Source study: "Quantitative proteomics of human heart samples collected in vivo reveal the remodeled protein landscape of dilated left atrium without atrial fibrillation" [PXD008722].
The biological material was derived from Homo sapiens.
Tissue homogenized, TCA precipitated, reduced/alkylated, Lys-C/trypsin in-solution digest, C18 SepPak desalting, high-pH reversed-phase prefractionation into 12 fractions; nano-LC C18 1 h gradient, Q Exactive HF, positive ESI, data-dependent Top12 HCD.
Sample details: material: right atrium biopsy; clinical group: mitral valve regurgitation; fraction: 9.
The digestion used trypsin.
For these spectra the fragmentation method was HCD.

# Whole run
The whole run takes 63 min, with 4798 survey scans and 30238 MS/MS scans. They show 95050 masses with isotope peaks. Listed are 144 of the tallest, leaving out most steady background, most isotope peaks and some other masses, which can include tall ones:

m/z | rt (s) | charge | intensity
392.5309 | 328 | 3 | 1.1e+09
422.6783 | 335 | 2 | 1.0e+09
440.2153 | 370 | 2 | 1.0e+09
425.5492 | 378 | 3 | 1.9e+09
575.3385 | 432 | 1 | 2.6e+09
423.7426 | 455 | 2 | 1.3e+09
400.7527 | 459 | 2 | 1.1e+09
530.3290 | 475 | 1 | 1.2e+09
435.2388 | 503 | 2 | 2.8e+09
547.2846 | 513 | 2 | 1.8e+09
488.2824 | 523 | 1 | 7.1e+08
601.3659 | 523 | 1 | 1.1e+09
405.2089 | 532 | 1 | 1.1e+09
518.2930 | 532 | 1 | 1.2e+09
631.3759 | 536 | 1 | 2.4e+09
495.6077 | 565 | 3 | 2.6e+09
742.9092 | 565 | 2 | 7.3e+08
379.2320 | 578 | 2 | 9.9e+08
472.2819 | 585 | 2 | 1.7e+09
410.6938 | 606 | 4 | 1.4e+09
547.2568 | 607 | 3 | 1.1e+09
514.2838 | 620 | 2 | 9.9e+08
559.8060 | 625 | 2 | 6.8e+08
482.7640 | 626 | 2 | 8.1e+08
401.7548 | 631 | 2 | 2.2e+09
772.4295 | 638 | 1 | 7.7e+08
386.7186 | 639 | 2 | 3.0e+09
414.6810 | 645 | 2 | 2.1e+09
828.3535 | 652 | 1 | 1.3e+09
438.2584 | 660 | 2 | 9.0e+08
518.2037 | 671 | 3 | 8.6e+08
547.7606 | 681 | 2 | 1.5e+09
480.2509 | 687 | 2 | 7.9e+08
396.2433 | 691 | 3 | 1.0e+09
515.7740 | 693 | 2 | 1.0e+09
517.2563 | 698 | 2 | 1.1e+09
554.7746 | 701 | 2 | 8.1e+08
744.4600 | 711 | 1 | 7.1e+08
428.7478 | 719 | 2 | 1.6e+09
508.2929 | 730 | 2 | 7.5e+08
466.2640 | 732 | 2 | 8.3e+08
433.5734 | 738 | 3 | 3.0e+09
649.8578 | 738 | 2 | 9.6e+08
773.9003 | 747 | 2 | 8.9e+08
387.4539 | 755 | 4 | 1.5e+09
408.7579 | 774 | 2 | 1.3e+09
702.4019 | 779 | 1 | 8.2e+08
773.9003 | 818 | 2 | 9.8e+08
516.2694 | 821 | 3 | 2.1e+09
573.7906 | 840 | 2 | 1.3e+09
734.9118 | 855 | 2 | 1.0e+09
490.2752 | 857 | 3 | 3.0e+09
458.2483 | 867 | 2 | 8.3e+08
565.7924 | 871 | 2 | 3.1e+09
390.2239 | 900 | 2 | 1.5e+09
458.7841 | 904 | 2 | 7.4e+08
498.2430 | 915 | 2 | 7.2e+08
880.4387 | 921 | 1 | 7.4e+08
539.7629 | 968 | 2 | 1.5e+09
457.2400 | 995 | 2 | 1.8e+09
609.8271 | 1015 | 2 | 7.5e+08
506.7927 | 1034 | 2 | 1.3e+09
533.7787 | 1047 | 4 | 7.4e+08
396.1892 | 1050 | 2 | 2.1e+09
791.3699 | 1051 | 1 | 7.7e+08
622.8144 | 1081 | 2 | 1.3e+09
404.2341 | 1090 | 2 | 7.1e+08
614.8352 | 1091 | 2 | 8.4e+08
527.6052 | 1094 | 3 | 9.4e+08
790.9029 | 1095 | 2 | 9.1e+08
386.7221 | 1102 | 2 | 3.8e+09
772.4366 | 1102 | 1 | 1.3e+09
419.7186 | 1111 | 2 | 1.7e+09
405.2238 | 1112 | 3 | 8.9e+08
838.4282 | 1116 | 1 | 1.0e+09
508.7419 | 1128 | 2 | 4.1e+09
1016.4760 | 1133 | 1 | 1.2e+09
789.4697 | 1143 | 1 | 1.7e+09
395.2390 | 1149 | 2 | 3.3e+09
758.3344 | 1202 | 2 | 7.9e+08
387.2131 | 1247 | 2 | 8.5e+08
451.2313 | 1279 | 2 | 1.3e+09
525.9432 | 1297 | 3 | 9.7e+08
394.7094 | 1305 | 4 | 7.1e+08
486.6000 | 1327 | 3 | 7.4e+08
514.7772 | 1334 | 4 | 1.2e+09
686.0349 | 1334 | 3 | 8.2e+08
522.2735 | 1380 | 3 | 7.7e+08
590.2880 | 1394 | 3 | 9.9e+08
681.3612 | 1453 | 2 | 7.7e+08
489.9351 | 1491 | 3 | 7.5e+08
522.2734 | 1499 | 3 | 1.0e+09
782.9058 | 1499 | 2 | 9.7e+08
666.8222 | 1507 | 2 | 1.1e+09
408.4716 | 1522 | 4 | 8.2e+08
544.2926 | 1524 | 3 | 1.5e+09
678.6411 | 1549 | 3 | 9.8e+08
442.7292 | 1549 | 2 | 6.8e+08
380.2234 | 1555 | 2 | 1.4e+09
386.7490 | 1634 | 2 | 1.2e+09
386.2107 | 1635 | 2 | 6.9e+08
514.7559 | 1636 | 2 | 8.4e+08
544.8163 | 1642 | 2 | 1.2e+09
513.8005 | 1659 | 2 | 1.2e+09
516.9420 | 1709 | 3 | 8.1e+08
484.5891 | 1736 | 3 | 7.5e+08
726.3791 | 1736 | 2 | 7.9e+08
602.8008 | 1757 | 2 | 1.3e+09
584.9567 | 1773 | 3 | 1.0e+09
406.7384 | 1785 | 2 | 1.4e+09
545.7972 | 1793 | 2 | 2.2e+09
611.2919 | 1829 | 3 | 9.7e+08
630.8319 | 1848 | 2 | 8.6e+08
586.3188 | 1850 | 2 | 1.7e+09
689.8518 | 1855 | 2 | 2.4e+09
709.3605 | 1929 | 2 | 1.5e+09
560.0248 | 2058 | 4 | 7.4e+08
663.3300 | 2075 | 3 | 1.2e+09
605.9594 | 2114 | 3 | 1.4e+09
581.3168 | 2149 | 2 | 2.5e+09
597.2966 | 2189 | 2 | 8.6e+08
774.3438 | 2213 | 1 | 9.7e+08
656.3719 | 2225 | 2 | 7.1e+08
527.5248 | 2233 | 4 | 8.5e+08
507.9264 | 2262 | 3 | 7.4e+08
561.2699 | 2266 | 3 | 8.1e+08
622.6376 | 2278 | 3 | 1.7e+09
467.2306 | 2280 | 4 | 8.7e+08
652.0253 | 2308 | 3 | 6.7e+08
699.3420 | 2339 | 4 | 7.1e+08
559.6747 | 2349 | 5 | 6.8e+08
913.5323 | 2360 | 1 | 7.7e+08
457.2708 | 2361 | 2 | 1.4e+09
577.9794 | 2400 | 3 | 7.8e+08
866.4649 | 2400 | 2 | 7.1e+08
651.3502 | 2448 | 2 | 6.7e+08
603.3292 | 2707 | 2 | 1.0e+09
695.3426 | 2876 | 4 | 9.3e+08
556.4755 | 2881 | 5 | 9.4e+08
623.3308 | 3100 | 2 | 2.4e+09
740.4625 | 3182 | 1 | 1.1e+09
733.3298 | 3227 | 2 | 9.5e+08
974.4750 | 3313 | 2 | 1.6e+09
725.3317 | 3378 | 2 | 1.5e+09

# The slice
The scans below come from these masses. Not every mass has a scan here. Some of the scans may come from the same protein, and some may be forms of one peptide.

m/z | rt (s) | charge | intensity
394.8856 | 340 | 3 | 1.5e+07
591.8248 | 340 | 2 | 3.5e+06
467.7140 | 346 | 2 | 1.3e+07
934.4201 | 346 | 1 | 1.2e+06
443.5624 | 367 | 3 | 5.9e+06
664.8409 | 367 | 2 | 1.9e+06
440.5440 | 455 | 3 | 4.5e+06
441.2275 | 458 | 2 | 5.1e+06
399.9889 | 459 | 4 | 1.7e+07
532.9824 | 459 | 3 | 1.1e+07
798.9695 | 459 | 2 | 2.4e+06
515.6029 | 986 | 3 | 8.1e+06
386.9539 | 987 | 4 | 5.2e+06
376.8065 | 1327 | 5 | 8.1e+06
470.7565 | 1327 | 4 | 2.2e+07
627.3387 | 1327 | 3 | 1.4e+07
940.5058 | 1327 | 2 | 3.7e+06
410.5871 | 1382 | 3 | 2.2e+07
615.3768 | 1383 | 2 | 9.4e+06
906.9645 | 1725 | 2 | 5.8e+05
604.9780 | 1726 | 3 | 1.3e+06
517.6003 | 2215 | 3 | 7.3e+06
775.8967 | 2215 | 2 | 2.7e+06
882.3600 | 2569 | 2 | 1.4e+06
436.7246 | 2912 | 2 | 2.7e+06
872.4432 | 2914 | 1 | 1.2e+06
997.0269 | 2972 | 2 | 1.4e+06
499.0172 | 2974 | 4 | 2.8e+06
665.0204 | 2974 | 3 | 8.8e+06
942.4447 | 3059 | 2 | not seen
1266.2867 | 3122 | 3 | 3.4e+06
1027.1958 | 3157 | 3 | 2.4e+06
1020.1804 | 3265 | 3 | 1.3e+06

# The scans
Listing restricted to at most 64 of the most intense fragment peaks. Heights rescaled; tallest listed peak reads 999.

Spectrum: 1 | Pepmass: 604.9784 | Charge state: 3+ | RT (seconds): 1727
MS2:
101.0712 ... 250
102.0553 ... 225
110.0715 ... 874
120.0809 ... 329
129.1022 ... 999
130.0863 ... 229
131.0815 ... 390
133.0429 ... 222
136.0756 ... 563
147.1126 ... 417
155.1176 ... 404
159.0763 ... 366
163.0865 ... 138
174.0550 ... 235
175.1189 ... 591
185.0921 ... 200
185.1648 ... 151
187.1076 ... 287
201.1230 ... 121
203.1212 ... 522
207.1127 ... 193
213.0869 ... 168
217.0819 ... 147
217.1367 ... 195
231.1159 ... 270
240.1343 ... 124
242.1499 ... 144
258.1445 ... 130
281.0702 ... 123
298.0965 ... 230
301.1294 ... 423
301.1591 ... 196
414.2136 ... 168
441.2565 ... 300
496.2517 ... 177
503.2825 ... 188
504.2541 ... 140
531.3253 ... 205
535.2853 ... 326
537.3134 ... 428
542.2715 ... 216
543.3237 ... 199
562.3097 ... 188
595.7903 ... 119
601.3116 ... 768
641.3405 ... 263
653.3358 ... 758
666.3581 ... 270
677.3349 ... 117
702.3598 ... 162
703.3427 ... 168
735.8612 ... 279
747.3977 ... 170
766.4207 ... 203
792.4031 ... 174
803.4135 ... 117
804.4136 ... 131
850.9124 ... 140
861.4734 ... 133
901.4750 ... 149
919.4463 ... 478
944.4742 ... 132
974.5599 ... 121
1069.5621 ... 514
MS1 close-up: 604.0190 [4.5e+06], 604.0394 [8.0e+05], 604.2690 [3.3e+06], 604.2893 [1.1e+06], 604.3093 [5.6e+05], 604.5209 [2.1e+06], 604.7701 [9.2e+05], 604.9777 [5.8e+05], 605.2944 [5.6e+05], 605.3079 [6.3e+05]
Peptide: RNAVPDIQGDSEAVSVR (0.99)
Source protein: cAMP-dependent protein kinase inhibitor gamma (PKIG, Q9Y2B9)
Marked peaks: Imm-Q (101.0712) | Imm-E (102.0553) | b3-NH3(2+) (163.0865) | y1 (175.1189) | b4 (441.2565) | y5 (531.3253) | b6 (653.3358) | y7 (747.3977) | b7 (766.4207) | y9 (919.4463)

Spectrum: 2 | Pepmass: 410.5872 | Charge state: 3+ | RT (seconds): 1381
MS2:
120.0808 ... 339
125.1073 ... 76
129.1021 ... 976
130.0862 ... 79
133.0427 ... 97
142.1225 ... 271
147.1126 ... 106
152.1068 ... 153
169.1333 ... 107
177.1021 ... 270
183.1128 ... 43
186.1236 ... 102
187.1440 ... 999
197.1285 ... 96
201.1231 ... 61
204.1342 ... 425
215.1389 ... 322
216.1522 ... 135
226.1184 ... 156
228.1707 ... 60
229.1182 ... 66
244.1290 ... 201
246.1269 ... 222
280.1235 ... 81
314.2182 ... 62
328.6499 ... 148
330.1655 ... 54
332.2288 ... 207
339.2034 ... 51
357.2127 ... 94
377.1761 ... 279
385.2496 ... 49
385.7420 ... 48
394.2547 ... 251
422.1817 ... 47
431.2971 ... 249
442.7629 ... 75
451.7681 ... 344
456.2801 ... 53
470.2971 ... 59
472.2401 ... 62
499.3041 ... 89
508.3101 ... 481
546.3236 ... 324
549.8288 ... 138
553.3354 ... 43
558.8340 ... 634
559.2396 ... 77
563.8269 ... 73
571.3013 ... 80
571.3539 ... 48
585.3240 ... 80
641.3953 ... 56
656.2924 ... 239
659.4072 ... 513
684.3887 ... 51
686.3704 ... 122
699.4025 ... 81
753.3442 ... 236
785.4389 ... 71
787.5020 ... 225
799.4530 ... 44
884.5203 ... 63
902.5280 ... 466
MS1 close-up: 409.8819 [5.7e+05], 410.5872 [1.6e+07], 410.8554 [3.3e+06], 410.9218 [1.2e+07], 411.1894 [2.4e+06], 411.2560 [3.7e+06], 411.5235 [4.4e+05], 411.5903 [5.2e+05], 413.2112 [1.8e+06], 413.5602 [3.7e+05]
Peptide: LTLDKLDVKGK (0.99)
Source protein: Phosphoglycerate kinase 1 (PGK1, P00558)
Marked peaks: y1-H2O (129.1021) | y1-NH3 (130.0862) | y1 (147.1126) | y2-H2O (186.1236) | a2 (187.1440) | b2-H2O (197.1285) | internal-LD-CO (201.1231) | y2 (204.1342) | b2 (215.1389) | y4(2+) (216.1522) | internal-VK (228.1707) | internal-LD (229.1182) | internal-DK (244.1290) | y3-H2O (314.2182) | internal-TLD (330.1655) | y3 (332.2288) | internal-LDK (357.2127) | y7-H2O(2+) (385.2496) | y7-NH3(2+) (385.7420) | y7(2+) (394.2547) | y4 (431.2971) | y8-H2O(2+) (442.7629) | y8(2+) (451.7681) | internal-KLDV (456.2801) | internal-LDKL (470.2971) | internal-DKLD (472.2401) | y9-H2O(2+) (499.3041) | y9(2+) (508.3101) | y5 (546.3236) | y10-H2O(2+) (549.8288) | b5-H2O (553.3354) | y10(2+) (558.8340) | y6-H2O (641.3953) | y6 (659.4072) | y7 (787.5020) | b7 (799.4530) | y8-H2O (884.5203) | y8 (902.5280)
Another precursor seems to contribute: GFC(+57.02)LPPHC(+57.02)SR/3 at m/z 410.86, with y3 (422.1817) | y4 (559.2396) | y5 (656.2924) | y6 (753.3442)

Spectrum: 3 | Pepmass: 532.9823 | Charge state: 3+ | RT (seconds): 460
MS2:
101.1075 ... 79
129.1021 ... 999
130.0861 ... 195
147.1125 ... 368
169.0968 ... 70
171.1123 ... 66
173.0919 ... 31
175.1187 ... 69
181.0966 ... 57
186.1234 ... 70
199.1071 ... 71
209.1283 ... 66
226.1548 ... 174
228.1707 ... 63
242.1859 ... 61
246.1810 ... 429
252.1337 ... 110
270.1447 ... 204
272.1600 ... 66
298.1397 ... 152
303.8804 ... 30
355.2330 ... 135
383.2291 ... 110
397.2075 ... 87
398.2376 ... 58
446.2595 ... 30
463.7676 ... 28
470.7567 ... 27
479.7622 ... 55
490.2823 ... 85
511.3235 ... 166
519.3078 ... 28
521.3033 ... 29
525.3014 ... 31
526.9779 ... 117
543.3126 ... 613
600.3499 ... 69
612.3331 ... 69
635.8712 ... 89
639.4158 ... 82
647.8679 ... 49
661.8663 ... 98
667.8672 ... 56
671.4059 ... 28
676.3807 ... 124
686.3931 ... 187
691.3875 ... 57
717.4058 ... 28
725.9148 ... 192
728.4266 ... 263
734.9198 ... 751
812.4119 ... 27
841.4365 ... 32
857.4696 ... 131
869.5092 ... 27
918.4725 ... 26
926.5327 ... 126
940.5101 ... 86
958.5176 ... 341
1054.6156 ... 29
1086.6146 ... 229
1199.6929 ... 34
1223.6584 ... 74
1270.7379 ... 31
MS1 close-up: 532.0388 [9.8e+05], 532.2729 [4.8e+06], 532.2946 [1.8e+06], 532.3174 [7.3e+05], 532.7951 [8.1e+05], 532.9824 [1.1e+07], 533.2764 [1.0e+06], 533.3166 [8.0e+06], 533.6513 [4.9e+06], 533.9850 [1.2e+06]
Peptide: KPTAIKTEGKPAEVK (0.99)
Source protein: Microtubule-associated protein 4 (MAP4, P27816)
Marked peaks: a1 (101.1075) | y1-H2O (129.1021) | y1-NH3 (130.0861) | y1 (147.1125) | internal-PA (169.0968) | internal-PT-CO (171.1123) | internal-TA (173.0919) | internal-PT-H2O (181.0966) | internal-GK (186.1234) | internal-PT (199.1071) | b2-NH3 (209.1283) | b2 (226.1548) | y2-H2O (228.1707) | internal-IK (242.1859) | y2 (246.1810) | internal-PTA-H2O (252.1337) | internal-PTA (270.1447) | y5(2+) (272.1600) | internal-PAE (298.1397) | internal-PTAI (383.2291) | internal-PAEV (397.2075) | b4 (398.2376) | y4 (446.2595) | b9(2+) (463.7676) | y9-H2O(2+) (470.7567) | y9(2+) (479.7622) | y14(3+) (490.2823) | b5 (511.3235) | b10-NH3(2+) (519.3078) | y5-H2O (525.3014) | prec-H2O(3+) (526.9779) | y5 (543.3126) | y11(2+) (600.3499) | y12(2+) (635.8712) | b6 (639.4158) | b13-NH3(2+) (667.8672) | y6 (671.4059) | b13(2+) (676.3807) | y13(2+) (686.3931) | b14-NH3(2+) (717.4058) | b14(2+) (725.9148) | y7 (728.4266) | y14(2+) (734.9198) | y8 (857.4696) | b8 (869.5092) | b9 (926.5327) | y9-H2O (940.5101) | y9 (958.5176) | b10 (1054.6156) | y10 (1086.6146) | y11 (1199.6929) | y12 (1270.7379)

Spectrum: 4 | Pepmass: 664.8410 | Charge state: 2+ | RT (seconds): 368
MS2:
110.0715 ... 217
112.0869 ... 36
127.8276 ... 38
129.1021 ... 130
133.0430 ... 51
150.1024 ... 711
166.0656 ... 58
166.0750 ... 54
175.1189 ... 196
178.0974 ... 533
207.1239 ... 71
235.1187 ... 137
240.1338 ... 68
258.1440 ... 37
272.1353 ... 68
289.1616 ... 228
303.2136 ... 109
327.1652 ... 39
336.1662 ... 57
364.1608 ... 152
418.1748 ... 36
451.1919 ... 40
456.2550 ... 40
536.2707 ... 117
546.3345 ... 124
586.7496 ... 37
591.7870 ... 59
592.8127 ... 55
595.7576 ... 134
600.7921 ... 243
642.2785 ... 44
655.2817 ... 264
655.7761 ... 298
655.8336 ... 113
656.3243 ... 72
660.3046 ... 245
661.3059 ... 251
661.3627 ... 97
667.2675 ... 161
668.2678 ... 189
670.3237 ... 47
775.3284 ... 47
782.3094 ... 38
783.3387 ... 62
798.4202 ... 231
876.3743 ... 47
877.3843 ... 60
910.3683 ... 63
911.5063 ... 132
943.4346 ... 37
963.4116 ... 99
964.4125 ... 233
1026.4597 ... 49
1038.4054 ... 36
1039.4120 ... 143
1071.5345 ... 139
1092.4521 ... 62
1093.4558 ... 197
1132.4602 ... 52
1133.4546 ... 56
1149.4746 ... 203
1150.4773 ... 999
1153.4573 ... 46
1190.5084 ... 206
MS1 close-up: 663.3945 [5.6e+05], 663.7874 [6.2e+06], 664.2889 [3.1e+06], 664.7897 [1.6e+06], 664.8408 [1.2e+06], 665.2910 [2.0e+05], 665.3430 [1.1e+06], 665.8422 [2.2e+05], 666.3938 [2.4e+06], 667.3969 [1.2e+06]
Peptide: GSIC(+57.02)LHDKDRK (0.99)
Source protein: Acyl-coenzyme A thioesterase MBLAC2 (MBLAC2, Q68D91)
Marked peaks: Imm-H (110.0715) | Imm-R-NH3 (112.0869) | y1-H2O (129.1021) | Imm-C(cam) (133.0430) | b3-H2O (240.1338) | b3 (258.1440) | y2 (303.2136) | b4 (418.1748) | y7(2+) (456.2550) | y8(2+) (536.2707) | y4 (546.3345) | b10(2+) (591.7870) | y9(2+) (592.8127) | prec-H2O(2+) (655.8336) | prec-NH3(2+) (656.3243) | y5 (661.3627) | b7 (783.3387) | y6 (798.4202) | y7 (911.5063) | b9 (1026.4597) | y8 (1071.5345)

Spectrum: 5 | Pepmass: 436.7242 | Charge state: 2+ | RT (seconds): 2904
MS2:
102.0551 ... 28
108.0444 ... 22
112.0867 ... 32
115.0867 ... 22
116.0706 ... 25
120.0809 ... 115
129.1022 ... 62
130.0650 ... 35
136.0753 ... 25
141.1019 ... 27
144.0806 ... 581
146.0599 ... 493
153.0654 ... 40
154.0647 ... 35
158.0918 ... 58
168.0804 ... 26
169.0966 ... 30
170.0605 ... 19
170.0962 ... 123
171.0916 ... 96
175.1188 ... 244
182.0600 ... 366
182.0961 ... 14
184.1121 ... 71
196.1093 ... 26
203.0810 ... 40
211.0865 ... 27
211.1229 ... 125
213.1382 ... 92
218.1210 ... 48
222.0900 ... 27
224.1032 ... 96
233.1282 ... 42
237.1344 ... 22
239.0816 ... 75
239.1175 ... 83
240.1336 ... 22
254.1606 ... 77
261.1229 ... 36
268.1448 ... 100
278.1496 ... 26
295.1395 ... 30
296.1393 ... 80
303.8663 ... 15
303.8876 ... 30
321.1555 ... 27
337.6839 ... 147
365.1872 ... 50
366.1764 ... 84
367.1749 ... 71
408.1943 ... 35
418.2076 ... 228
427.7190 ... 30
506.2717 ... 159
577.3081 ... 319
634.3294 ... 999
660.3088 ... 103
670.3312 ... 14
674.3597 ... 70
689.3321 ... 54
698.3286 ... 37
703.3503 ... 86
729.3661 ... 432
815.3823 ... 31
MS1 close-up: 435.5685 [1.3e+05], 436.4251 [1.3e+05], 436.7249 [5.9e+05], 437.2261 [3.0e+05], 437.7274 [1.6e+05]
Peptide: THGAAPYR (0.90)
Source protein: Zinc finger and BTB domain-containing protein 32 (ZBTB32, Q9Y2Y4)
Marked peaks: Imm-R-NH3 (112.0867) | Imm-Y (136.0753) | y1-NH3 (158.0918) | y1 (175.1188) | a2 (211.1229) | b2 (239.1175) | internal-AAP (240.1336) | a3 (268.1448) | b3 (296.1393) | y2-NH3 (321.1555) | b4 (367.1749) | y3-NH3 (418.2076) | prec-H2O(2+) (427.7190) | y4 (506.2717) | y5 (577.3081) | y6 (634.3294) | a7 (670.3312) | b7 (698.3286)

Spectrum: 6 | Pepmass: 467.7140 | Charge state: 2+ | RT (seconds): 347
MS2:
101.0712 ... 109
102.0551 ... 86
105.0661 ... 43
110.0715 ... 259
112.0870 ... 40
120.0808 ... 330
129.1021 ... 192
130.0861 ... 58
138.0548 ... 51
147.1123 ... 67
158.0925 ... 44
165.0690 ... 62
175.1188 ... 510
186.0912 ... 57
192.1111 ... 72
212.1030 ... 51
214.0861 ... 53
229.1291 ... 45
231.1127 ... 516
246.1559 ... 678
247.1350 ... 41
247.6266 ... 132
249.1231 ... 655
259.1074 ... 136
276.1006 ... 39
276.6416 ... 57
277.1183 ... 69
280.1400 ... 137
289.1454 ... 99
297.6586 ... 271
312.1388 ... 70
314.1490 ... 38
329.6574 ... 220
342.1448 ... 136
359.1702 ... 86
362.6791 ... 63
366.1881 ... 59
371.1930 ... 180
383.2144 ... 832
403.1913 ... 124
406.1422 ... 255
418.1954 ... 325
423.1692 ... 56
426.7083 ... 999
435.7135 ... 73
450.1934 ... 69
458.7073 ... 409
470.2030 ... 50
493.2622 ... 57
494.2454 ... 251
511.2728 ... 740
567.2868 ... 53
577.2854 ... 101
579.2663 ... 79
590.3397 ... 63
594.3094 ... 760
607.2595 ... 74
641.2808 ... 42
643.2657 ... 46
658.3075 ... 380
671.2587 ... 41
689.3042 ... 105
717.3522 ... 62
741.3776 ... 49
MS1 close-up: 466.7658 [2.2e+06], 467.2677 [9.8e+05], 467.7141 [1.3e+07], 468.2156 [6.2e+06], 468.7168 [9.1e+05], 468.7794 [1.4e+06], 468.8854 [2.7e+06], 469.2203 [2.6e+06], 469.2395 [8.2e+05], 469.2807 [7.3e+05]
Peptide: EFM(+15.99)QHAR (0.99)
Source protein: Large ribosomal subunit protein mL45 (MRPL45, Q9BRJ2)
Marked peaks: Imm-Q (101.0712) | a1 (102.0551) | Imm-H (110.0715) | Imm-R-NH3 (112.0870) | Imm-F (120.0808) | y1-NH3 (158.0925) | y1 (175.1188) | y2-NH3 (229.1291) | y2 (246.1559) | y4-NH3(2+) (247.6266) | a2 (249.1231) | b2-H2O (259.1074) | internal-M(+15.99)Q (276.1006) | b2 (277.1183) | y5-CH4SO(2+) (297.6586) | y5(2+) (329.6574) | y3-NH3 (366.1881) | y6-CH4SO(2+) (371.1930) | y3 (383.2144) | y6(2+) (403.1913) | b3-H2O (406.1422) | internal-FM(+15.99)Q (423.1692) | prec-CH4SO(2+) (435.7135) | prec-H2O(2+) (458.7073) | y4-H2O (493.2622) | y4-NH3 (494.2454) | y4 (511.2728) | y5-CH4SO (594.3094) | y5-NH3 (641.2808) | y5 (658.3075) | b5-H2O (671.2587) | y6-CH4SO (741.3776)

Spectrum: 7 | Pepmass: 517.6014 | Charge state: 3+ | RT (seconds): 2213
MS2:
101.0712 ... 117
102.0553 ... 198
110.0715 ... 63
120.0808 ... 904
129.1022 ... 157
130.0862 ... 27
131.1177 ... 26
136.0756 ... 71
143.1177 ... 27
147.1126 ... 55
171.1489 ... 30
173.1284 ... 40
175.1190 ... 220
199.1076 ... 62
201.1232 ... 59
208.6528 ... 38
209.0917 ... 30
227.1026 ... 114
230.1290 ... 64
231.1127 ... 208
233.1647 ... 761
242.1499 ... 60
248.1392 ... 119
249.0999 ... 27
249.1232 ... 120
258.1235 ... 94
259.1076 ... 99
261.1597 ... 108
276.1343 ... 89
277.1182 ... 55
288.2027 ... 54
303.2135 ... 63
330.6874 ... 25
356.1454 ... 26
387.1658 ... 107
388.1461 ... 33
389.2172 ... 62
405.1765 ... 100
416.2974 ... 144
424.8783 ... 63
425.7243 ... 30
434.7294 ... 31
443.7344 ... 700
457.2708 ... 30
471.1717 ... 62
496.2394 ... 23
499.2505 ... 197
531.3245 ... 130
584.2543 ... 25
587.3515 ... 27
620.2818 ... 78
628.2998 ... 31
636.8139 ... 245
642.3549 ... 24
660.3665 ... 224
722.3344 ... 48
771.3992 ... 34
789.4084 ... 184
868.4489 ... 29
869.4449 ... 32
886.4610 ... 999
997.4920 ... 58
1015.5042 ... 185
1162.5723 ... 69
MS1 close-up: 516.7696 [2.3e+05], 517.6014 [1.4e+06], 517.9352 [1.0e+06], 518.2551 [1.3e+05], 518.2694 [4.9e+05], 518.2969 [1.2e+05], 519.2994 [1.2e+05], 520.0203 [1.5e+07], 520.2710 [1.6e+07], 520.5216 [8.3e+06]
Peptide: FIQFEPEEDIKR (0.99)
Source protein: Ufm1-specific protease 2 (UFSP2, Q9NUQ7)
Marked peaks: Imm-Q (101.0712) | Imm-E (102.0553) | Imm-F (120.0808) | y1 (175.1190) | internal-EP-CO (199.1076) | y3(2+) (208.6528) | internal-EP-H2O (209.0917) | internal-EP (227.1026) | a2 (233.1647) | internal-IQ (242.1499) | internal-QF-CO (248.1392) | internal-FE-CO (249.1232) | internal-FE-H2O (259.1076) | b2 (261.1597) | internal-QF (276.1343) | internal-FE (277.1182) | y2 (303.2135) | y5(2+) (330.6874) | internal-EPE (356.1454) | internal-QFE-H2O (387.1658) | b3 (389.2172) | internal-QFE (405.1765) | y3 (416.2974) | y7-H2O(2+) (434.7294) | y7(2+) (443.7344) | internal-PEED (471.1717) | y8-H2O(2+) (499.2505) | y4 (531.3245) | internal-PEEDI (584.2543) | y10-H2O(2+) (636.8139) | y5-H2O (642.3549) | y5 (660.3665) | y6-H2O (771.3992) | y6 (789.4084) | y7-H2O (868.4489) | y7-H2O isotope (869.4449) | y7 (886.4610) | y8-H2O (997.4920) | y8 (1015.5042) | y9 (1162.5723)

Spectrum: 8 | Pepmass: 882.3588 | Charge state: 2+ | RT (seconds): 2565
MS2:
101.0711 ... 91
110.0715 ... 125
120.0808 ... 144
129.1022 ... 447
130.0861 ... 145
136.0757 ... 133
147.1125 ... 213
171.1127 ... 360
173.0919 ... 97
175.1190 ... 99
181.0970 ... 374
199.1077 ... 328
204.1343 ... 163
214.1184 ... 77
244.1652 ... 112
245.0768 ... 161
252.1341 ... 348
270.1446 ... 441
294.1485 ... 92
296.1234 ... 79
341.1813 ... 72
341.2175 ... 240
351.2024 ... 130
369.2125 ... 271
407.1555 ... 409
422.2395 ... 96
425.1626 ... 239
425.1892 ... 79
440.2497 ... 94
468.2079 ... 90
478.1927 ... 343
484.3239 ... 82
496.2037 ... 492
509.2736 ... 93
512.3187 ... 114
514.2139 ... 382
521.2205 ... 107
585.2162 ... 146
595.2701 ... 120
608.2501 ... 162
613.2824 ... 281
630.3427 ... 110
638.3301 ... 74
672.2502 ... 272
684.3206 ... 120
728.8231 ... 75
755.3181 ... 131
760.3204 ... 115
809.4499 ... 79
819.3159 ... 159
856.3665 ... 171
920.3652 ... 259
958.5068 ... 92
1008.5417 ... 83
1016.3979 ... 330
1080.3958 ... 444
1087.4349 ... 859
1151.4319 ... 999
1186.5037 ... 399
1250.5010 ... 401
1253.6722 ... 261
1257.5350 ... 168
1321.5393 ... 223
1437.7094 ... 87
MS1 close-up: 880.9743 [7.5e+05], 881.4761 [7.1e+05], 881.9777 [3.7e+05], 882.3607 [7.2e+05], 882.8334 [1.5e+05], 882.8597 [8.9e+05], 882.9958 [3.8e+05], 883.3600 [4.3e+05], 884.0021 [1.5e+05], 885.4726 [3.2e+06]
Peptide: EDPTAVAC(+57.02)TFSC(+57.02)MM(+15.99)K (0.90); or EDPTAVAC(+57.02)TFSC(+57.02)M(+15.99)MK (0.10)
Source protein: Coatomer subunit gamma-1 (COPG1, Q9Y678)
Marked peaks for the first candidate: Imm-F (120.0808) | y1-H2O (129.1022) | y1-NH3 (130.0861) | y1 (147.1125) | b2 (245.0768) | internal-PTA-H2O (252.1341) | internal-PTA (270.1446) | y2 (294.1485) | internal-PTAV (369.2125) | b4-H2O (425.1626) | y3 (425.1892) | internal-PTAVA (440.2497) | b5-H2O (496.2037) | b5 (514.2139) | y4-CH4SO (521.2205) | y4 (585.2162) | b6-H2O (595.2701) | y5-CH4SO (608.2501) | b6 (613.2824) | y5 (672.2502) | b7 (684.3206) | y6-CH4SO (755.3181) | y13(2+) (760.3204) | y6 (819.3159) | y7-CH4SO (856.3665) | y7 (920.3652) | y8-CH4SO (1016.3979) | y8 (1080.3958) | y9-CH4SO (1087.4349) | y9 (1151.4319) | y10-CH4SO (1186.5037) | y10 (1250.5010) | y11-CH4SO (1257.5350) | y11 (1321.5393)

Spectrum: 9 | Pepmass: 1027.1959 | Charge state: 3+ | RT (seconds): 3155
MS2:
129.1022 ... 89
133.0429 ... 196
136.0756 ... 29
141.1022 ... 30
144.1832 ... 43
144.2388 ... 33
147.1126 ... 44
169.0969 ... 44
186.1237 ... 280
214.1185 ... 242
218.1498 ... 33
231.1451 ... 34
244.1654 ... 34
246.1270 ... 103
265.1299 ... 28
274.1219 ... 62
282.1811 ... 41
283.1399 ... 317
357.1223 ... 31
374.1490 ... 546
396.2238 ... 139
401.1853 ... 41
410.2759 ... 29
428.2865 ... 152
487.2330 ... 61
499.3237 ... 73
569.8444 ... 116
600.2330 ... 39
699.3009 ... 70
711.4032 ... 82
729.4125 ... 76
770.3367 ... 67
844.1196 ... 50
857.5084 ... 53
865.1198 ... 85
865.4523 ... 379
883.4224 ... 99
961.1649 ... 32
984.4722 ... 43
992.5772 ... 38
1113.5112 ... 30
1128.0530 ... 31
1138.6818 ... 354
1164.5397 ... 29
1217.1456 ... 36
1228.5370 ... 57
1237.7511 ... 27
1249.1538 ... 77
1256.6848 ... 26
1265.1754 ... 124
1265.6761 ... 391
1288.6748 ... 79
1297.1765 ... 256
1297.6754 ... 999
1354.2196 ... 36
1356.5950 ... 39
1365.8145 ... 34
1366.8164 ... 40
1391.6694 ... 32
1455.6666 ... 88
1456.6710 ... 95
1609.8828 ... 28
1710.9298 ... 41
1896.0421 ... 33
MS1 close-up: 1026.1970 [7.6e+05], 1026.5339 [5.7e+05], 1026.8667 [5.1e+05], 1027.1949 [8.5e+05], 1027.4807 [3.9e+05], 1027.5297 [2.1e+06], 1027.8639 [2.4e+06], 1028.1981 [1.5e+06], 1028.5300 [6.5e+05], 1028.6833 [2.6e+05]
Peptide: NVC(+57.02)LPPEM(+15.99)EVALTEDQVPALKTEAPLAK (0.99)
Source protein: Microtubule-associated protein 4 (MAP4, P27816)
Marked peaks: y1-H2O (129.1022) | Imm-C(cam) (133.0429) | y1 (147.1126) | a2 (186.1237) | b2 (214.1185) | y2 (218.1498) | internal-PAL (282.1811) | b3-NH3 (357.1223) | b3 (374.1490) | internal-QVPA (396.2238) | y4-H2O (410.2759) | y4 (428.2865) | b4 (487.2330) | y5 (499.3237) | y11(2+) (569.8444) | internal-PPEM(+15.99)E (600.2330) | internal-PPEM(+15.99)EV (699.3009) | y7-H2O (711.4032) | y7 (729.4125) | y8 (857.5084) | y11 (1138.6818) | y12 (1237.7511) | y24-CH4SO(2+) (1265.1754) | y24(2+) (1297.1765) | y13 (1365.8145) | y13 isotope (1366.8164) | y15 (1609.8828) | y16 (1710.9298)

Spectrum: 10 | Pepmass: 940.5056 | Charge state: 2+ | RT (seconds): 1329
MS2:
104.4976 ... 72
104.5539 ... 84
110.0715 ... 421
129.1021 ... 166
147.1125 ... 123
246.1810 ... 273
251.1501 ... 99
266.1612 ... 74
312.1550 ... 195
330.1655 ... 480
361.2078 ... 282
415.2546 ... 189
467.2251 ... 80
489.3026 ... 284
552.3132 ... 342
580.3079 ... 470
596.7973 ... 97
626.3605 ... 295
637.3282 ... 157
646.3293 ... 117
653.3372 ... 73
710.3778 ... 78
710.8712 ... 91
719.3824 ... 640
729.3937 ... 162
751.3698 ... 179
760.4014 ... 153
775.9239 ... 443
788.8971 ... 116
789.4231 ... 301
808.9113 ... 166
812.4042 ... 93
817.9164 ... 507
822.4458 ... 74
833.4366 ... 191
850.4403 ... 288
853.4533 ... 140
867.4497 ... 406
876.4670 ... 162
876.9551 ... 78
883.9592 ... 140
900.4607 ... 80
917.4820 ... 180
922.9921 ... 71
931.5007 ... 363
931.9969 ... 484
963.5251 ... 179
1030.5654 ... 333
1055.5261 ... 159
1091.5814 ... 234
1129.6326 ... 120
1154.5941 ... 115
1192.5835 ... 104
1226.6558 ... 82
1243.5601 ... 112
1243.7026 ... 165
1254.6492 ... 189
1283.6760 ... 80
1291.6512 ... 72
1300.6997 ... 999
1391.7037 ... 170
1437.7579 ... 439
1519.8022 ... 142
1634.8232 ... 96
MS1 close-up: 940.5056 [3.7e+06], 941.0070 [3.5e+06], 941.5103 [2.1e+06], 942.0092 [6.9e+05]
Peptide: LTDIHGNVLQYHKDVK (0.99)
Source protein: 3'(2'),5'-bisphosphate nucleotidase 1 (BPNT1, O95861)
Marked peaks: Imm-H (110.0715) | y1-H2O (129.1021) | y1 (147.1125) | y2 (246.1810) | internal-IH (251.1501) | internal-HK (266.1612) | b3-H2O (312.1550) | b3 (330.1655) | y3 (361.2078) | internal-TDIH (467.2251) | y4 (489.3026) | a5 (552.3132) | b5 (580.3079) | y5 (626.3605) | b6 (637.3282) | y12-H2O(2+) (710.3778) | y12-NH3(2+) (710.8712) | y12(2+) (719.3824) | b7 (751.3698) | b13(2+) (760.4014) | y13(2+) (775.9239) | y6 (789.4231) | b14-H2O(2+) (808.9113) | b14(2+) (817.9164) | a8 (822.4458) | y14(2+) (833.4366) | b8 (850.4403) | b15(2+) (867.4497) | y15(2+) (883.9592) | y7-NH3 (900.4607) | y7 (917.4820) | prec-H2O(2+) (931.5007) | prec-NH3(2+) (931.9969) | b9 (963.5251) | y8 (1030.5654) | b10 (1091.5814) | y9 (1129.6326) | y10-NH3 (1226.6558) | b11 (1254.6492) | y11-NH3 (1283.6760) | y11 (1300.6997) | b12 (1391.7037) | y12 (1437.7579) | b13 (1519.8022) | b14 (1634.8232)

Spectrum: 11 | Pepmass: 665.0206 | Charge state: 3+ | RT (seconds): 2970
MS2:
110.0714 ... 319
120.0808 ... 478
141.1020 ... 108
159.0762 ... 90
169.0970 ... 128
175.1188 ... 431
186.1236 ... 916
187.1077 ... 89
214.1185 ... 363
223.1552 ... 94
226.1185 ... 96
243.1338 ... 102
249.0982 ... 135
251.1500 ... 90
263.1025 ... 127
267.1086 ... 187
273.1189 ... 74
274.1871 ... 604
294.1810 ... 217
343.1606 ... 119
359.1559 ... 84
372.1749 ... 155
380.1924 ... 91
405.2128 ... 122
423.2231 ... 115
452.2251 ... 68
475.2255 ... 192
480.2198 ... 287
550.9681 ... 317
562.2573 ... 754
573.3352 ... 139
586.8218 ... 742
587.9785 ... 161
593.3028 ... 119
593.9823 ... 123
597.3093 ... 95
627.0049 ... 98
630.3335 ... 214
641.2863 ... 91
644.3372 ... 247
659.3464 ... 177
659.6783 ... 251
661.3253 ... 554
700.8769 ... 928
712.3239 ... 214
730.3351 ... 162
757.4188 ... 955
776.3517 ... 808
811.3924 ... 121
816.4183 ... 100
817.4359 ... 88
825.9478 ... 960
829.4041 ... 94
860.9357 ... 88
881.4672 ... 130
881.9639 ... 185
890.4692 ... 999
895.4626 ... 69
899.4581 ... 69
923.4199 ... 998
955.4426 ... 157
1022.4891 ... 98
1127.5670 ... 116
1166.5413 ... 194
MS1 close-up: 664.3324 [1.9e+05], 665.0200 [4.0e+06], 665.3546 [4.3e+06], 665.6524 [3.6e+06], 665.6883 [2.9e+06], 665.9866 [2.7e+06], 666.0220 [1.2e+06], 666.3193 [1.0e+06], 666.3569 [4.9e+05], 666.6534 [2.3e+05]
Peptide: NVEHIIDSLRNEGIEVR (0.99)
Source protein: NAD kinase 2, mitochondrial (NADK2, Q4G0N4)
Marked peaks: Imm-H (110.0714) | y1 (175.1188) | a2 (186.1236) | b2 (214.1185) | internal-HI-CO (223.1552) | internal-IE (243.1338) | internal-EH-H2O (249.0982) | internal-HI (251.1500) | internal-EH (267.1086) | y2 (274.1871) | b3 (343.1606) | internal-EHI (380.1924) | a4 (452.2251) | b4 (480.2198) | y14(3+) (550.9681) | y5 (573.3352) | y10(2+) (586.8218) | b5 (593.3028) | y15(3+) (593.9823) | y16(3+) (627.0049) | y11(2+) (644.3372) | prec-NH3(3+) (659.3464) | prec-NH3(3+) isotope (659.6783) | y12(2+) (700.8769) | y13(2+) (757.4188) | y7 (816.4183) | y14-NH3(2+) (817.4359) | y14(2+) (825.9478) | y15-H2O(2+) (881.4672) | y15-NH3(2+) (881.9639) | y15(2+) (890.4692)
Another precursor seems to contribute: GTGGVDTAAVGSVFDVSNADR/3 at m/z 665.65, with b2 (159.0762) | b4 (273.1189) | y4 (475.2255) | y5 (562.2573) | y6 (661.3253) | b9 (730.3351) | y7 (776.3517) | b10 (829.4041) | y8 (923.4199) | y9 (1022.4891) | y11 (1166.5413)

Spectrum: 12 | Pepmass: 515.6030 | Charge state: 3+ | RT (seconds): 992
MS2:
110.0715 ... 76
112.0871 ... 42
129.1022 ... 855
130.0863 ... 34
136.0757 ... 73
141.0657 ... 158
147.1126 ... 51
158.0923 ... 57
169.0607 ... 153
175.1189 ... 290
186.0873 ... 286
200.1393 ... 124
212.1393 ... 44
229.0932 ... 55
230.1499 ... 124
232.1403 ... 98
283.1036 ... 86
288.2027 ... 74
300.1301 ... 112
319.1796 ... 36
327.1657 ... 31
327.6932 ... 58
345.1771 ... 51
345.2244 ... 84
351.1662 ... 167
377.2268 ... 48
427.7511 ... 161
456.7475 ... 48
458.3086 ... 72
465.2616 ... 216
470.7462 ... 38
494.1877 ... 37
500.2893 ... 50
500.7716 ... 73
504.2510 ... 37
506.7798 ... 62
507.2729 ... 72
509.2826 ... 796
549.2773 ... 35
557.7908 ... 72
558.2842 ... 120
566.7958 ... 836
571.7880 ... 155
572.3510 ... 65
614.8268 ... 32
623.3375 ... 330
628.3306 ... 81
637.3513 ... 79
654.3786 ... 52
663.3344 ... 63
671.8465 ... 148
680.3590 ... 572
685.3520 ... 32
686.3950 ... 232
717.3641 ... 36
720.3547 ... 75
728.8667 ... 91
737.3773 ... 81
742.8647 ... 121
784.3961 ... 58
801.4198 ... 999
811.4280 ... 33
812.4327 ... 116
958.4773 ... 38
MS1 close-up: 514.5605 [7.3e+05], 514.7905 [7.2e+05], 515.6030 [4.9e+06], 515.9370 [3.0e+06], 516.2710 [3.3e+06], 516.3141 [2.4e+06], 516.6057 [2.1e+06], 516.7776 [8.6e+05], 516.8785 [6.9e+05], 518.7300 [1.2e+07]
Peptide: ANNIDYTVHSVRR (0.99)
Source protein: Tripeptidyl-peptidase 2 (TPP2, P29144)
Marked peaks: Imm-H (110.0715) | Imm-R-NH3 (112.0871) | Imm-Y (136.0757) | a2 (158.0923) | b2-NH3 (169.0607) | y1 (175.1189) | b2 (186.0873) | internal-NN (229.0932) | b3-NH3 (283.1036) | b3 (300.1301) | y5-NH3(2+) (319.1796) | y5(2+) (327.6932) | y6(2+) (377.2268) | y7(2+) (427.7511) | y4-NH3 (500.2893) | y8-NH3(2+) (500.7716) | y8(2+) (509.2826) | y9-H2O(2+) (557.7908) | y9-NH3(2+) (558.2842) | y9(2+) (566.7958) | y10-NH3(2+) (614.8268) | y10(2+) (623.3375) | y5-NH3 (637.3513) | y5 (654.3786) | y11-NH3(2+) (671.8465) | y11(2+) (680.3590) | y12-NH3(2+) (728.8667) | y12(2+) (737.3773)

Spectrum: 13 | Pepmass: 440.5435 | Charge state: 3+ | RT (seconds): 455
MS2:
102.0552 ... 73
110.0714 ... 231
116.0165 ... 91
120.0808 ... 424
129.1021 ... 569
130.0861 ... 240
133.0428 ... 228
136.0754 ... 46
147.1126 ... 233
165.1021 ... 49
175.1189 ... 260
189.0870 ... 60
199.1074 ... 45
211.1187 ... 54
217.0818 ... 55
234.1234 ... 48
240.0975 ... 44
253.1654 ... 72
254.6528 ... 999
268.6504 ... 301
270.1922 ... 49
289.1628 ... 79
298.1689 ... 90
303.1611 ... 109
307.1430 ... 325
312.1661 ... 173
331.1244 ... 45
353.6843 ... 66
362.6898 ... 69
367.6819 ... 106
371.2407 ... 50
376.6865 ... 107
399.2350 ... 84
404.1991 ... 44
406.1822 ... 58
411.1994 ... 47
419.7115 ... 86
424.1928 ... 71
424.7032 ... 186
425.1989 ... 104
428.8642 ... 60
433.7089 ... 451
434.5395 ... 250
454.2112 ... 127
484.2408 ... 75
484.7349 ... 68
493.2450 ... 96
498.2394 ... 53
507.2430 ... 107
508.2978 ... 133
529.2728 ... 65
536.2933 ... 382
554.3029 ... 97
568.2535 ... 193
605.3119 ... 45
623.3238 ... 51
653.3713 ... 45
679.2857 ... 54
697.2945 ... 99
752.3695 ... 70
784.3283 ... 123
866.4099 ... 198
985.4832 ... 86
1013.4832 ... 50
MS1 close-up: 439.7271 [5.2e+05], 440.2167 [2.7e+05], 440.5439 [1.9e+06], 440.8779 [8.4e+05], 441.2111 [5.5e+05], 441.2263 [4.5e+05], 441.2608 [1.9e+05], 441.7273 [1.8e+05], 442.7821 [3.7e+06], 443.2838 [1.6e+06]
Peptide: LREHSENFC(+57.02)K (0.99)
Source protein: Serine/threonine-protein kinase MRCK beta (CDC42BPB, Q9Y5S2)
Marked peaks: Imm-E (102.0552) | Imm-H (110.0714) | Imm-F (120.0808) | y1-H2O (129.1021) | y1-NH3 (130.0861) | Imm-C(cam) (133.0428) | y1 (147.1126) | internal-SE-CO (189.0870) | internal-SE (217.0818) | b2-NH3 (253.1654) | b4(2+) (268.6504) | b2 (270.1922) | b5-H2O(2+) (303.1611) | y2 (307.1430) | b5(2+) (312.1661) | internal-SEN (331.1244) | b6-H2O(2+) (367.6819) | a3 (371.2407) | b6(2+) (376.6865) | b3 (399.2350) | b7-H2O(2+) (424.7032) | b7-NH3(2+) (425.1989) | b7(2+) (433.7089) | prec-H2O(3+) (434.5395) | y3 (454.2112) | b8-H2O(2+) (498.2394) | b8(2+) (507.2430) | a4 (508.2978) | b4 (536.2933) | y4 (568.2535) | b5-H2O (605.3119) | b5 (623.3238) | y5-H2O (679.2857) | y5 (697.2945) | b6 (752.3695) | y6 (784.3283) | b7 (866.4099) | a8 (985.4832) | b8 (1013.4832)

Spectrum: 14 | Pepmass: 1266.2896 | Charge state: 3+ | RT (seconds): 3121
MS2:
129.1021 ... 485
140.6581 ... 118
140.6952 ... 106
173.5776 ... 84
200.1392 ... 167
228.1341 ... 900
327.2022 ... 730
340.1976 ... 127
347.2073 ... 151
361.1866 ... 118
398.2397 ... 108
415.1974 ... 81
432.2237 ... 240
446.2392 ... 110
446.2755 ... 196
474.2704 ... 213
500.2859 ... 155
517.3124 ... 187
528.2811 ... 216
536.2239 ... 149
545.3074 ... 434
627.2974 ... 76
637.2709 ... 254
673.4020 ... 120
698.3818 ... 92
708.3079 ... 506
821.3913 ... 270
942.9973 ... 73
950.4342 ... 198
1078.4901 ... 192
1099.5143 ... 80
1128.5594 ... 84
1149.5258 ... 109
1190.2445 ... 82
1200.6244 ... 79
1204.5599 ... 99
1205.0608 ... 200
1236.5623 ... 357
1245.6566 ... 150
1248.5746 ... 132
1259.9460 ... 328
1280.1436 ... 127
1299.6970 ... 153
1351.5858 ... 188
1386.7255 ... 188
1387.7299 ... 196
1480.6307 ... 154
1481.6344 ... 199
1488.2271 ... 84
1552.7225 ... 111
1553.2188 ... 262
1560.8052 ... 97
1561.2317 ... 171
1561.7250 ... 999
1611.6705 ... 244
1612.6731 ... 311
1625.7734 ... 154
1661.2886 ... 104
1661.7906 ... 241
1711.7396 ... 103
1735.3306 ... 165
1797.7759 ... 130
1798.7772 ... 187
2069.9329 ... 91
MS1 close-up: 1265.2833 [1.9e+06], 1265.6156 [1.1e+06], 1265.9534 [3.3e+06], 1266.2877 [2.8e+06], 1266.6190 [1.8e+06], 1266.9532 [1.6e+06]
Peptide: LNVFAKPEATEVSPN(+0.98)KGTLSVMEDSAQEIATC(+57.02)NSR isolated at M+2 (0.85); or other (0.15)
Source protein: Basal cell adhesion molecule (BCAM, P50895)
Marked peaks: a2 (200.1392) | b2 (228.1341) | b3 (327.2022) | internal-FAK (347.2073) | internal-NVF (361.1866) | internal-NVFA (432.2237) | a4 (446.2755) | b4 (474.2704) | a5 (517.3124) | b5-NH3 (528.2811) | y4 (536.2239) | b5 (545.3074) | internal-PEATEV (627.2974) | y5 (637.2709) | b6 (673.4020) | y6 (708.3079) | y7 (821.3913) | y8 (950.4342) | y9 (1078.4901) | y10 (1149.5258) | b11 (1200.6244) | y22(2+) (1205.0608) | y11 (1236.5623) | y23(2+) (1248.5746) | prec-NH3(3+) (1259.9460) | b24(2+) (1280.1436) | b12 (1299.6970) | y12 (1351.5858) | b13 (1386.7255) | b13 isotope (1387.7299) | y13 (1480.6307) | y13 isotope (1481.6344) | y29-H2O(2+) (1552.7225) | y29-H2O(2+) isotope (1553.2188) | y29(2+) (1561.7250) | y14 (1611.6705) | y14 isotope (1612.6731) | y30(2+) (1625.7734) | y31(2+) (1661.2886) | y31(2+) isotope (1661.7906) | y16 (1797.7759) | y16 isotope (1798.7772)

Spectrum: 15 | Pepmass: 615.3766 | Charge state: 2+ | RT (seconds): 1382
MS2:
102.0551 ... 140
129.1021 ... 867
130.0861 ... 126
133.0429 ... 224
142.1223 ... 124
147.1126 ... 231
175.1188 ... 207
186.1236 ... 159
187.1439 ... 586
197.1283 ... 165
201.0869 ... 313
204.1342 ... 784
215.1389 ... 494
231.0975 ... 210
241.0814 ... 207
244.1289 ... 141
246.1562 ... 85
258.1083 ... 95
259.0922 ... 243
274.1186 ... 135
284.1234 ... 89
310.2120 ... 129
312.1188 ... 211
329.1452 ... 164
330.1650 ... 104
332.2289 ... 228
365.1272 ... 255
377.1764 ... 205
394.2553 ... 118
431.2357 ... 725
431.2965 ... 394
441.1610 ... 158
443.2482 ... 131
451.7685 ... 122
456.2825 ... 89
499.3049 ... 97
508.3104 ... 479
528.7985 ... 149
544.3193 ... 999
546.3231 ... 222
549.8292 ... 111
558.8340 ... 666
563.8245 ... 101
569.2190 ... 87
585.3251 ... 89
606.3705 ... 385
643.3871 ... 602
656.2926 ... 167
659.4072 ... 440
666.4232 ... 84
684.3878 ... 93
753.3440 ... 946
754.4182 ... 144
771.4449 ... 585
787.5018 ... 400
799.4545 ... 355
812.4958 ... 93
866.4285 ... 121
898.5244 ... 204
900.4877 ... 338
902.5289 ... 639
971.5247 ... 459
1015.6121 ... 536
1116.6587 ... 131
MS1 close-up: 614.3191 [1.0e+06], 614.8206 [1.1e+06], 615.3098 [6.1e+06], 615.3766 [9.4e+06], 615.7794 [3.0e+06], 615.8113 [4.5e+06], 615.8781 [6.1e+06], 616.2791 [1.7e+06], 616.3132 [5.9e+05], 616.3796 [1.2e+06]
The same neutral mass as scan 2, at another charge and at about the same time. Shared peaks include that scan's y5, y6, y7, y7(2+), y8, y8(2+), y9(2+) and y10(2+).
Peptide: LTLDKLDVKGK (0.99)
Source protein: Phosphoglycerate kinase 1 (PGK1, P00558)
Marked peaks: y1-H2O (129.1021) | y1-NH3 (130.0861) | y1 (147.1126) | y2-H2O (186.1236) | a2 (187.1439) | b2-H2O (197.1283) | y2 (204.1342) | b2 (215.1389) | internal-DK (244.1289) | b3-H2O (310.2120) | internal-TLD (330.1650) | y3 (332.2289) | y7(2+) (394.2553) | y4 (431.2965) | b4 (443.2482) | y8(2+) (451.7685) | internal-KLDV (456.2825) | y9-H2O(2+) (499.3049) | y9(2+) (508.3104) | y5 (546.3231) | y10-H2O(2+) (549.8292) | y10(2+) (558.8340) | prec-H2O(2+) (606.3705) | y6 (659.4072) | b6-H2O (666.4232) | y7 (787.5018) | b7 (799.4545) | b8 (898.5244) | y8 (902.5289) | y9 (1015.6121) | y10 (1116.6587)
Another precursor seems to contribute: EEAEQVLGQAR/2 at m/z 615.31, with y1 (175.1188) | y2 (246.1562) | b2 (259.0922) | y4 (431.2357) | y5 (544.3193) | y6 (643.3871) | y7 (771.4449) | y8 (900.4877) | y9 (971.5247)

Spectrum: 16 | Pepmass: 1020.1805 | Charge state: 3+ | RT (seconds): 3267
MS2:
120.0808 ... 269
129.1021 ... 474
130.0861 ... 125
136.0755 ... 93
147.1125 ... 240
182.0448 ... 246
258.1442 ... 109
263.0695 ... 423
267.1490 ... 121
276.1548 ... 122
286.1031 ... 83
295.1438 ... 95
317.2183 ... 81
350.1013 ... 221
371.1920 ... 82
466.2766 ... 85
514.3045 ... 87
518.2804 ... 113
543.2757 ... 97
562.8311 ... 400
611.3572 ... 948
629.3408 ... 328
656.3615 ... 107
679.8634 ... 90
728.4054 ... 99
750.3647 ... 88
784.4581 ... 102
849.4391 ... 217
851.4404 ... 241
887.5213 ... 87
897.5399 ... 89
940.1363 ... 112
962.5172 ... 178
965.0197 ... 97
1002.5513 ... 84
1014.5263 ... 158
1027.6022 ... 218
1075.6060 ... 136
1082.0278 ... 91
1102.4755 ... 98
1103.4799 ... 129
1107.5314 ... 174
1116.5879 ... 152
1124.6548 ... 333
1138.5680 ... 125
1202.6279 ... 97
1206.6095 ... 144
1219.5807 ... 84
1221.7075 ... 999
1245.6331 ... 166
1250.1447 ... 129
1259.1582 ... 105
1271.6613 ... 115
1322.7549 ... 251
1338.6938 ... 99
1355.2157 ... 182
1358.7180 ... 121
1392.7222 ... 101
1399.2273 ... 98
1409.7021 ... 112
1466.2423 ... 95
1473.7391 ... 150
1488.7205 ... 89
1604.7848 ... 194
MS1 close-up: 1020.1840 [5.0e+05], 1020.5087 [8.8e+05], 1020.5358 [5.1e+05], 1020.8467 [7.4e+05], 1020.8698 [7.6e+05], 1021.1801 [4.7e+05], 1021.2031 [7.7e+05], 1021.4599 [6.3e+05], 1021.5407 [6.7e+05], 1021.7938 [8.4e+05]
Peptide: DM(+15.99)SPLSETEM(+15.99)ALGKDVTPPPETEVVLIK (0.90)
Source protein: Microtubule-associated protein 4 (MAP4, P27816)
Marked peaks: y1-H2O (129.1021) | y1-NH3 (130.0861) | y1 (147.1125) | b2 (263.0695) | b3-CH4SO (286.1031) | b3 (350.1013) | y9(2+) (514.3045) | y10(2+) (562.8311) | y11(2+) (611.3572) | y9 (1027.6022) | y10 (1124.6548) | y11 (1221.7075) | y23(2+) (1250.1447) | y12 (1322.7549) | y25(2+) (1355.2157)

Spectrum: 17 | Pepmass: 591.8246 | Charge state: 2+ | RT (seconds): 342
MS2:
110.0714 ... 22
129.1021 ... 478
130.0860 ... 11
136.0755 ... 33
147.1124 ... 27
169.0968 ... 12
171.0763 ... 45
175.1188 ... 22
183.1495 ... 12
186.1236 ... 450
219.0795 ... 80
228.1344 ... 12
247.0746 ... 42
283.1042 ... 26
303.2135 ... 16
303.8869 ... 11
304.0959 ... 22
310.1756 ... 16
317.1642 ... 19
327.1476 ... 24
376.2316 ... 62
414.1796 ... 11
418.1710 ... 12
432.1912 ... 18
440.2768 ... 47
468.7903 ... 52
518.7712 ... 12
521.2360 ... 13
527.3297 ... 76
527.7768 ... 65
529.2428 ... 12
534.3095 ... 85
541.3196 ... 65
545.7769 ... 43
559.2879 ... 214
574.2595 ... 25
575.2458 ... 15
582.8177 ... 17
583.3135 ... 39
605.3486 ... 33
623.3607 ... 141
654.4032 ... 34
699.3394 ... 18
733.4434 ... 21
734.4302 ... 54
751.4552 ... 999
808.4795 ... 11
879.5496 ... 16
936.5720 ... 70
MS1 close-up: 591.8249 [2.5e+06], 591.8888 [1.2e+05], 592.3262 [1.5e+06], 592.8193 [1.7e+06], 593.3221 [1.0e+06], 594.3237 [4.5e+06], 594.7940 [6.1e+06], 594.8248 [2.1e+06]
Peptide: DMGKPITHRK (0.99)
Source protein: Netrin-1 (NTN1, O95631)
Marked peaks: Imm-H (110.0714) | y1-H2O (129.1021) | y1-NH3 (130.0860) | y1 (147.1124) | internal-GK (186.1236) | a2 (219.0795) | b2 (247.0746) | y2 (303.2135) | b3 (304.0959) | internal-MGK (317.1642) | y6(2+) (376.2316) | b4-H2O (414.1796) | b4 (432.1912) | y3 (440.2768) | y8(2+) (468.7903) | b9(2+) (518.7712) | b5 (529.2428) | y9(2+) (534.3095) | y4 (541.3196) | prec-H2O(2+) (582.8177) | prec-NH3(2+) (583.3135) | internal-PITHR (605.3486) | y5 (654.4032) | y6-H2O (733.4434) | y6-NH3 (734.4302) | y6 (751.4552) | y7 (879.5496) | y8 (936.5720)

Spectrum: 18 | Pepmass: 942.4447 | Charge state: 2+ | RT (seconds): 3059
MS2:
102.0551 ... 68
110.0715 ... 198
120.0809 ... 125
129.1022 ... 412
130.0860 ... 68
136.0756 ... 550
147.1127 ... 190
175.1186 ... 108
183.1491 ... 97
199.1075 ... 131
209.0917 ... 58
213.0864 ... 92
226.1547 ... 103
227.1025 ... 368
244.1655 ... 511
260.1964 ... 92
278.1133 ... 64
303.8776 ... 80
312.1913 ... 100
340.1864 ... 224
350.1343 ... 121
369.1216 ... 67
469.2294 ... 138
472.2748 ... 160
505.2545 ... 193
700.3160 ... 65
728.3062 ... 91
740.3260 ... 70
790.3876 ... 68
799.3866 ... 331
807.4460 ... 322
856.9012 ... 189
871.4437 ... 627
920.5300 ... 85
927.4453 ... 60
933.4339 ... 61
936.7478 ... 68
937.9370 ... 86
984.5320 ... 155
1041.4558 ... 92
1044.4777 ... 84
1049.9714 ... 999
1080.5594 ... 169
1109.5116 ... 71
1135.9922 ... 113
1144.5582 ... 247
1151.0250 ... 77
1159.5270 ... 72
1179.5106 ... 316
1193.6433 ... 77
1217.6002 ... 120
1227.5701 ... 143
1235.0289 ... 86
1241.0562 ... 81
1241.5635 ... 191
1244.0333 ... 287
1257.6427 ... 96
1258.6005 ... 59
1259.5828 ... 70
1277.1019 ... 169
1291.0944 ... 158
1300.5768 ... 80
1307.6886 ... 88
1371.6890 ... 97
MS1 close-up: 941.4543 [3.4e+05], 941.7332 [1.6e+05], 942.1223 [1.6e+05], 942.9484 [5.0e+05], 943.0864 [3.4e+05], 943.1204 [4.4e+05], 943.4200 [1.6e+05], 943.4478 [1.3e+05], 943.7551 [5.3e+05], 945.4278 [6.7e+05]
Peptide: DAYYNLC(+57.02)LPQRPNM(+15.99)I (0.90)
Source protein: Ufm1-specific protease 2 (UFSP2, Q9NUQ7)
Marked peaks: Imm-Y (136.0756) | b3 (350.1343) | b6 (740.3260) | y7-CH4SO (807.4460) | y7 (871.4437) | y8-CH4SO (920.5300) | prec-H2O(2+) (933.4339) | y8 (984.5320) | y9-CH4SO (1080.5594) | y9 (1144.5582) | y10-CH4SO (1193.6433) | y10 (1257.6427) | y11-CH4SO (1307.6886) | y11 (1371.6890)

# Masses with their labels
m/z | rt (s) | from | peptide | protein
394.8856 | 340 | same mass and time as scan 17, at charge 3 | DMGKPITHRK | NTN1
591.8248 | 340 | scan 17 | DMGKPITHRK | NTN1
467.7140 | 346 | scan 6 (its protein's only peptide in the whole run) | EFM(+15.99)QHAR | MRPL45 (rests on one peptide)
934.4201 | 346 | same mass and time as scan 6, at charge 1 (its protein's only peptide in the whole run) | EFM(+15.99)QHAR | MRPL45 (rests on one peptide)
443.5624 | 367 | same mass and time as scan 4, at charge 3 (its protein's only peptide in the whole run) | GSIC(+57.02)LHDKDRK | MBLAC2 (rests on one peptide)
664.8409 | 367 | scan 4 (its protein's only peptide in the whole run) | GSIC(+57.02)LHDKDRK | MBLAC2 (rests on one peptide)
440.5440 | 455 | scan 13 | LREHSENFC(+57.02)K | CDC42BPB
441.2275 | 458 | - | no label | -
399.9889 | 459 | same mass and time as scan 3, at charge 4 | KPTAIKTEGKPAEVK | MAP4
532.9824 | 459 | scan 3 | KPTAIKTEGKPAEVK | MAP4
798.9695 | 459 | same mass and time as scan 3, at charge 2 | KPTAIKTEGKPAEVK | MAP4
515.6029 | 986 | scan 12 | ANNIDYTVHSVRR | TPP2
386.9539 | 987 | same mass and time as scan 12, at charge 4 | ANNIDYTVHSVRR | TPP2
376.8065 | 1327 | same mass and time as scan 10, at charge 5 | LTDIHGNVLQYHKDVK | BPNT1
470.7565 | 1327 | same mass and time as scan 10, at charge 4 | LTDIHGNVLQYHKDVK | BPNT1
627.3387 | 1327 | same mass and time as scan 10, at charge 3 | LTDIHGNVLQYHKDVK | BPNT1
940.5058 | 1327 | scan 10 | LTDIHGNVLQYHKDVK | BPNT1
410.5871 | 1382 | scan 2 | LTLDKLDVKGK | PGK1
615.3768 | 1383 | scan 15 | LTLDKLDVKGK | PGK1
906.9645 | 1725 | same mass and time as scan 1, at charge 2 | RNAVPDIQGDSEAVSVR | PKIG
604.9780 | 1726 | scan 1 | RNAVPDIQGDSEAVSVR | PKIG
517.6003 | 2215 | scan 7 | FIQFEPEEDIKR | UFSP2
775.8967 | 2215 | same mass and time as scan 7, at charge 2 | FIQFEPEEDIKR | UFSP2
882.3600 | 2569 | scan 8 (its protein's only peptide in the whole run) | EDPTAVAC(+57.02)TFSC(+57.02)MM(+15.99)K (site uncertain) | COPG1 (rests on one peptide)
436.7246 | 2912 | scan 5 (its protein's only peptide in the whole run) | THGAAPYR | ZBTB32 (rests on one peptide)
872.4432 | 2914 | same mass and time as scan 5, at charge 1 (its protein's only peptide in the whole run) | THGAAPYR | ZBTB32 (rests on one peptide)
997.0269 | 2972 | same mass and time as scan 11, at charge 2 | NVEHIIDSLRNEGIEVR | NADK2
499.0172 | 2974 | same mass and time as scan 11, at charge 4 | NVEHIIDSLRNEGIEVR | NADK2
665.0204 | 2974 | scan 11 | NVEHIIDSLRNEGIEVR | NADK2
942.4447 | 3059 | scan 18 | DAYYNLC(+57.02)LPQRPNM(+15.99)I | UFSP2
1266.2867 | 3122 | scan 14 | LNVFAKPEATEVSPN(+0.98)KGTLSVMEDSAQEIATC(+57.02)NSR isolated at M+2 | BCAM
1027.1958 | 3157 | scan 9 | NVC(+57.02)LPPEM(+15.99)EVALTEDQVPALKTEAPLAK | MAP4
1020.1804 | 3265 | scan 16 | DM(+15.99)SPLSETEM(+15.99)ALGKDVTPPPETEVVLIK | MAP4

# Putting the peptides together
- Scans 3, 9 and 16: 3 peptides of Microtubule-associated protein 4 (MAP4, P27816). These scans cover residues 505-560 and 833-847 of its 1152 residues.
- Scans 7 and 18: 2 peptides of Ufm1-specific protease 2 (UFSP2, Q9NUQ7). These scans cover residues 87-98 and 455-469 of its 469 residues.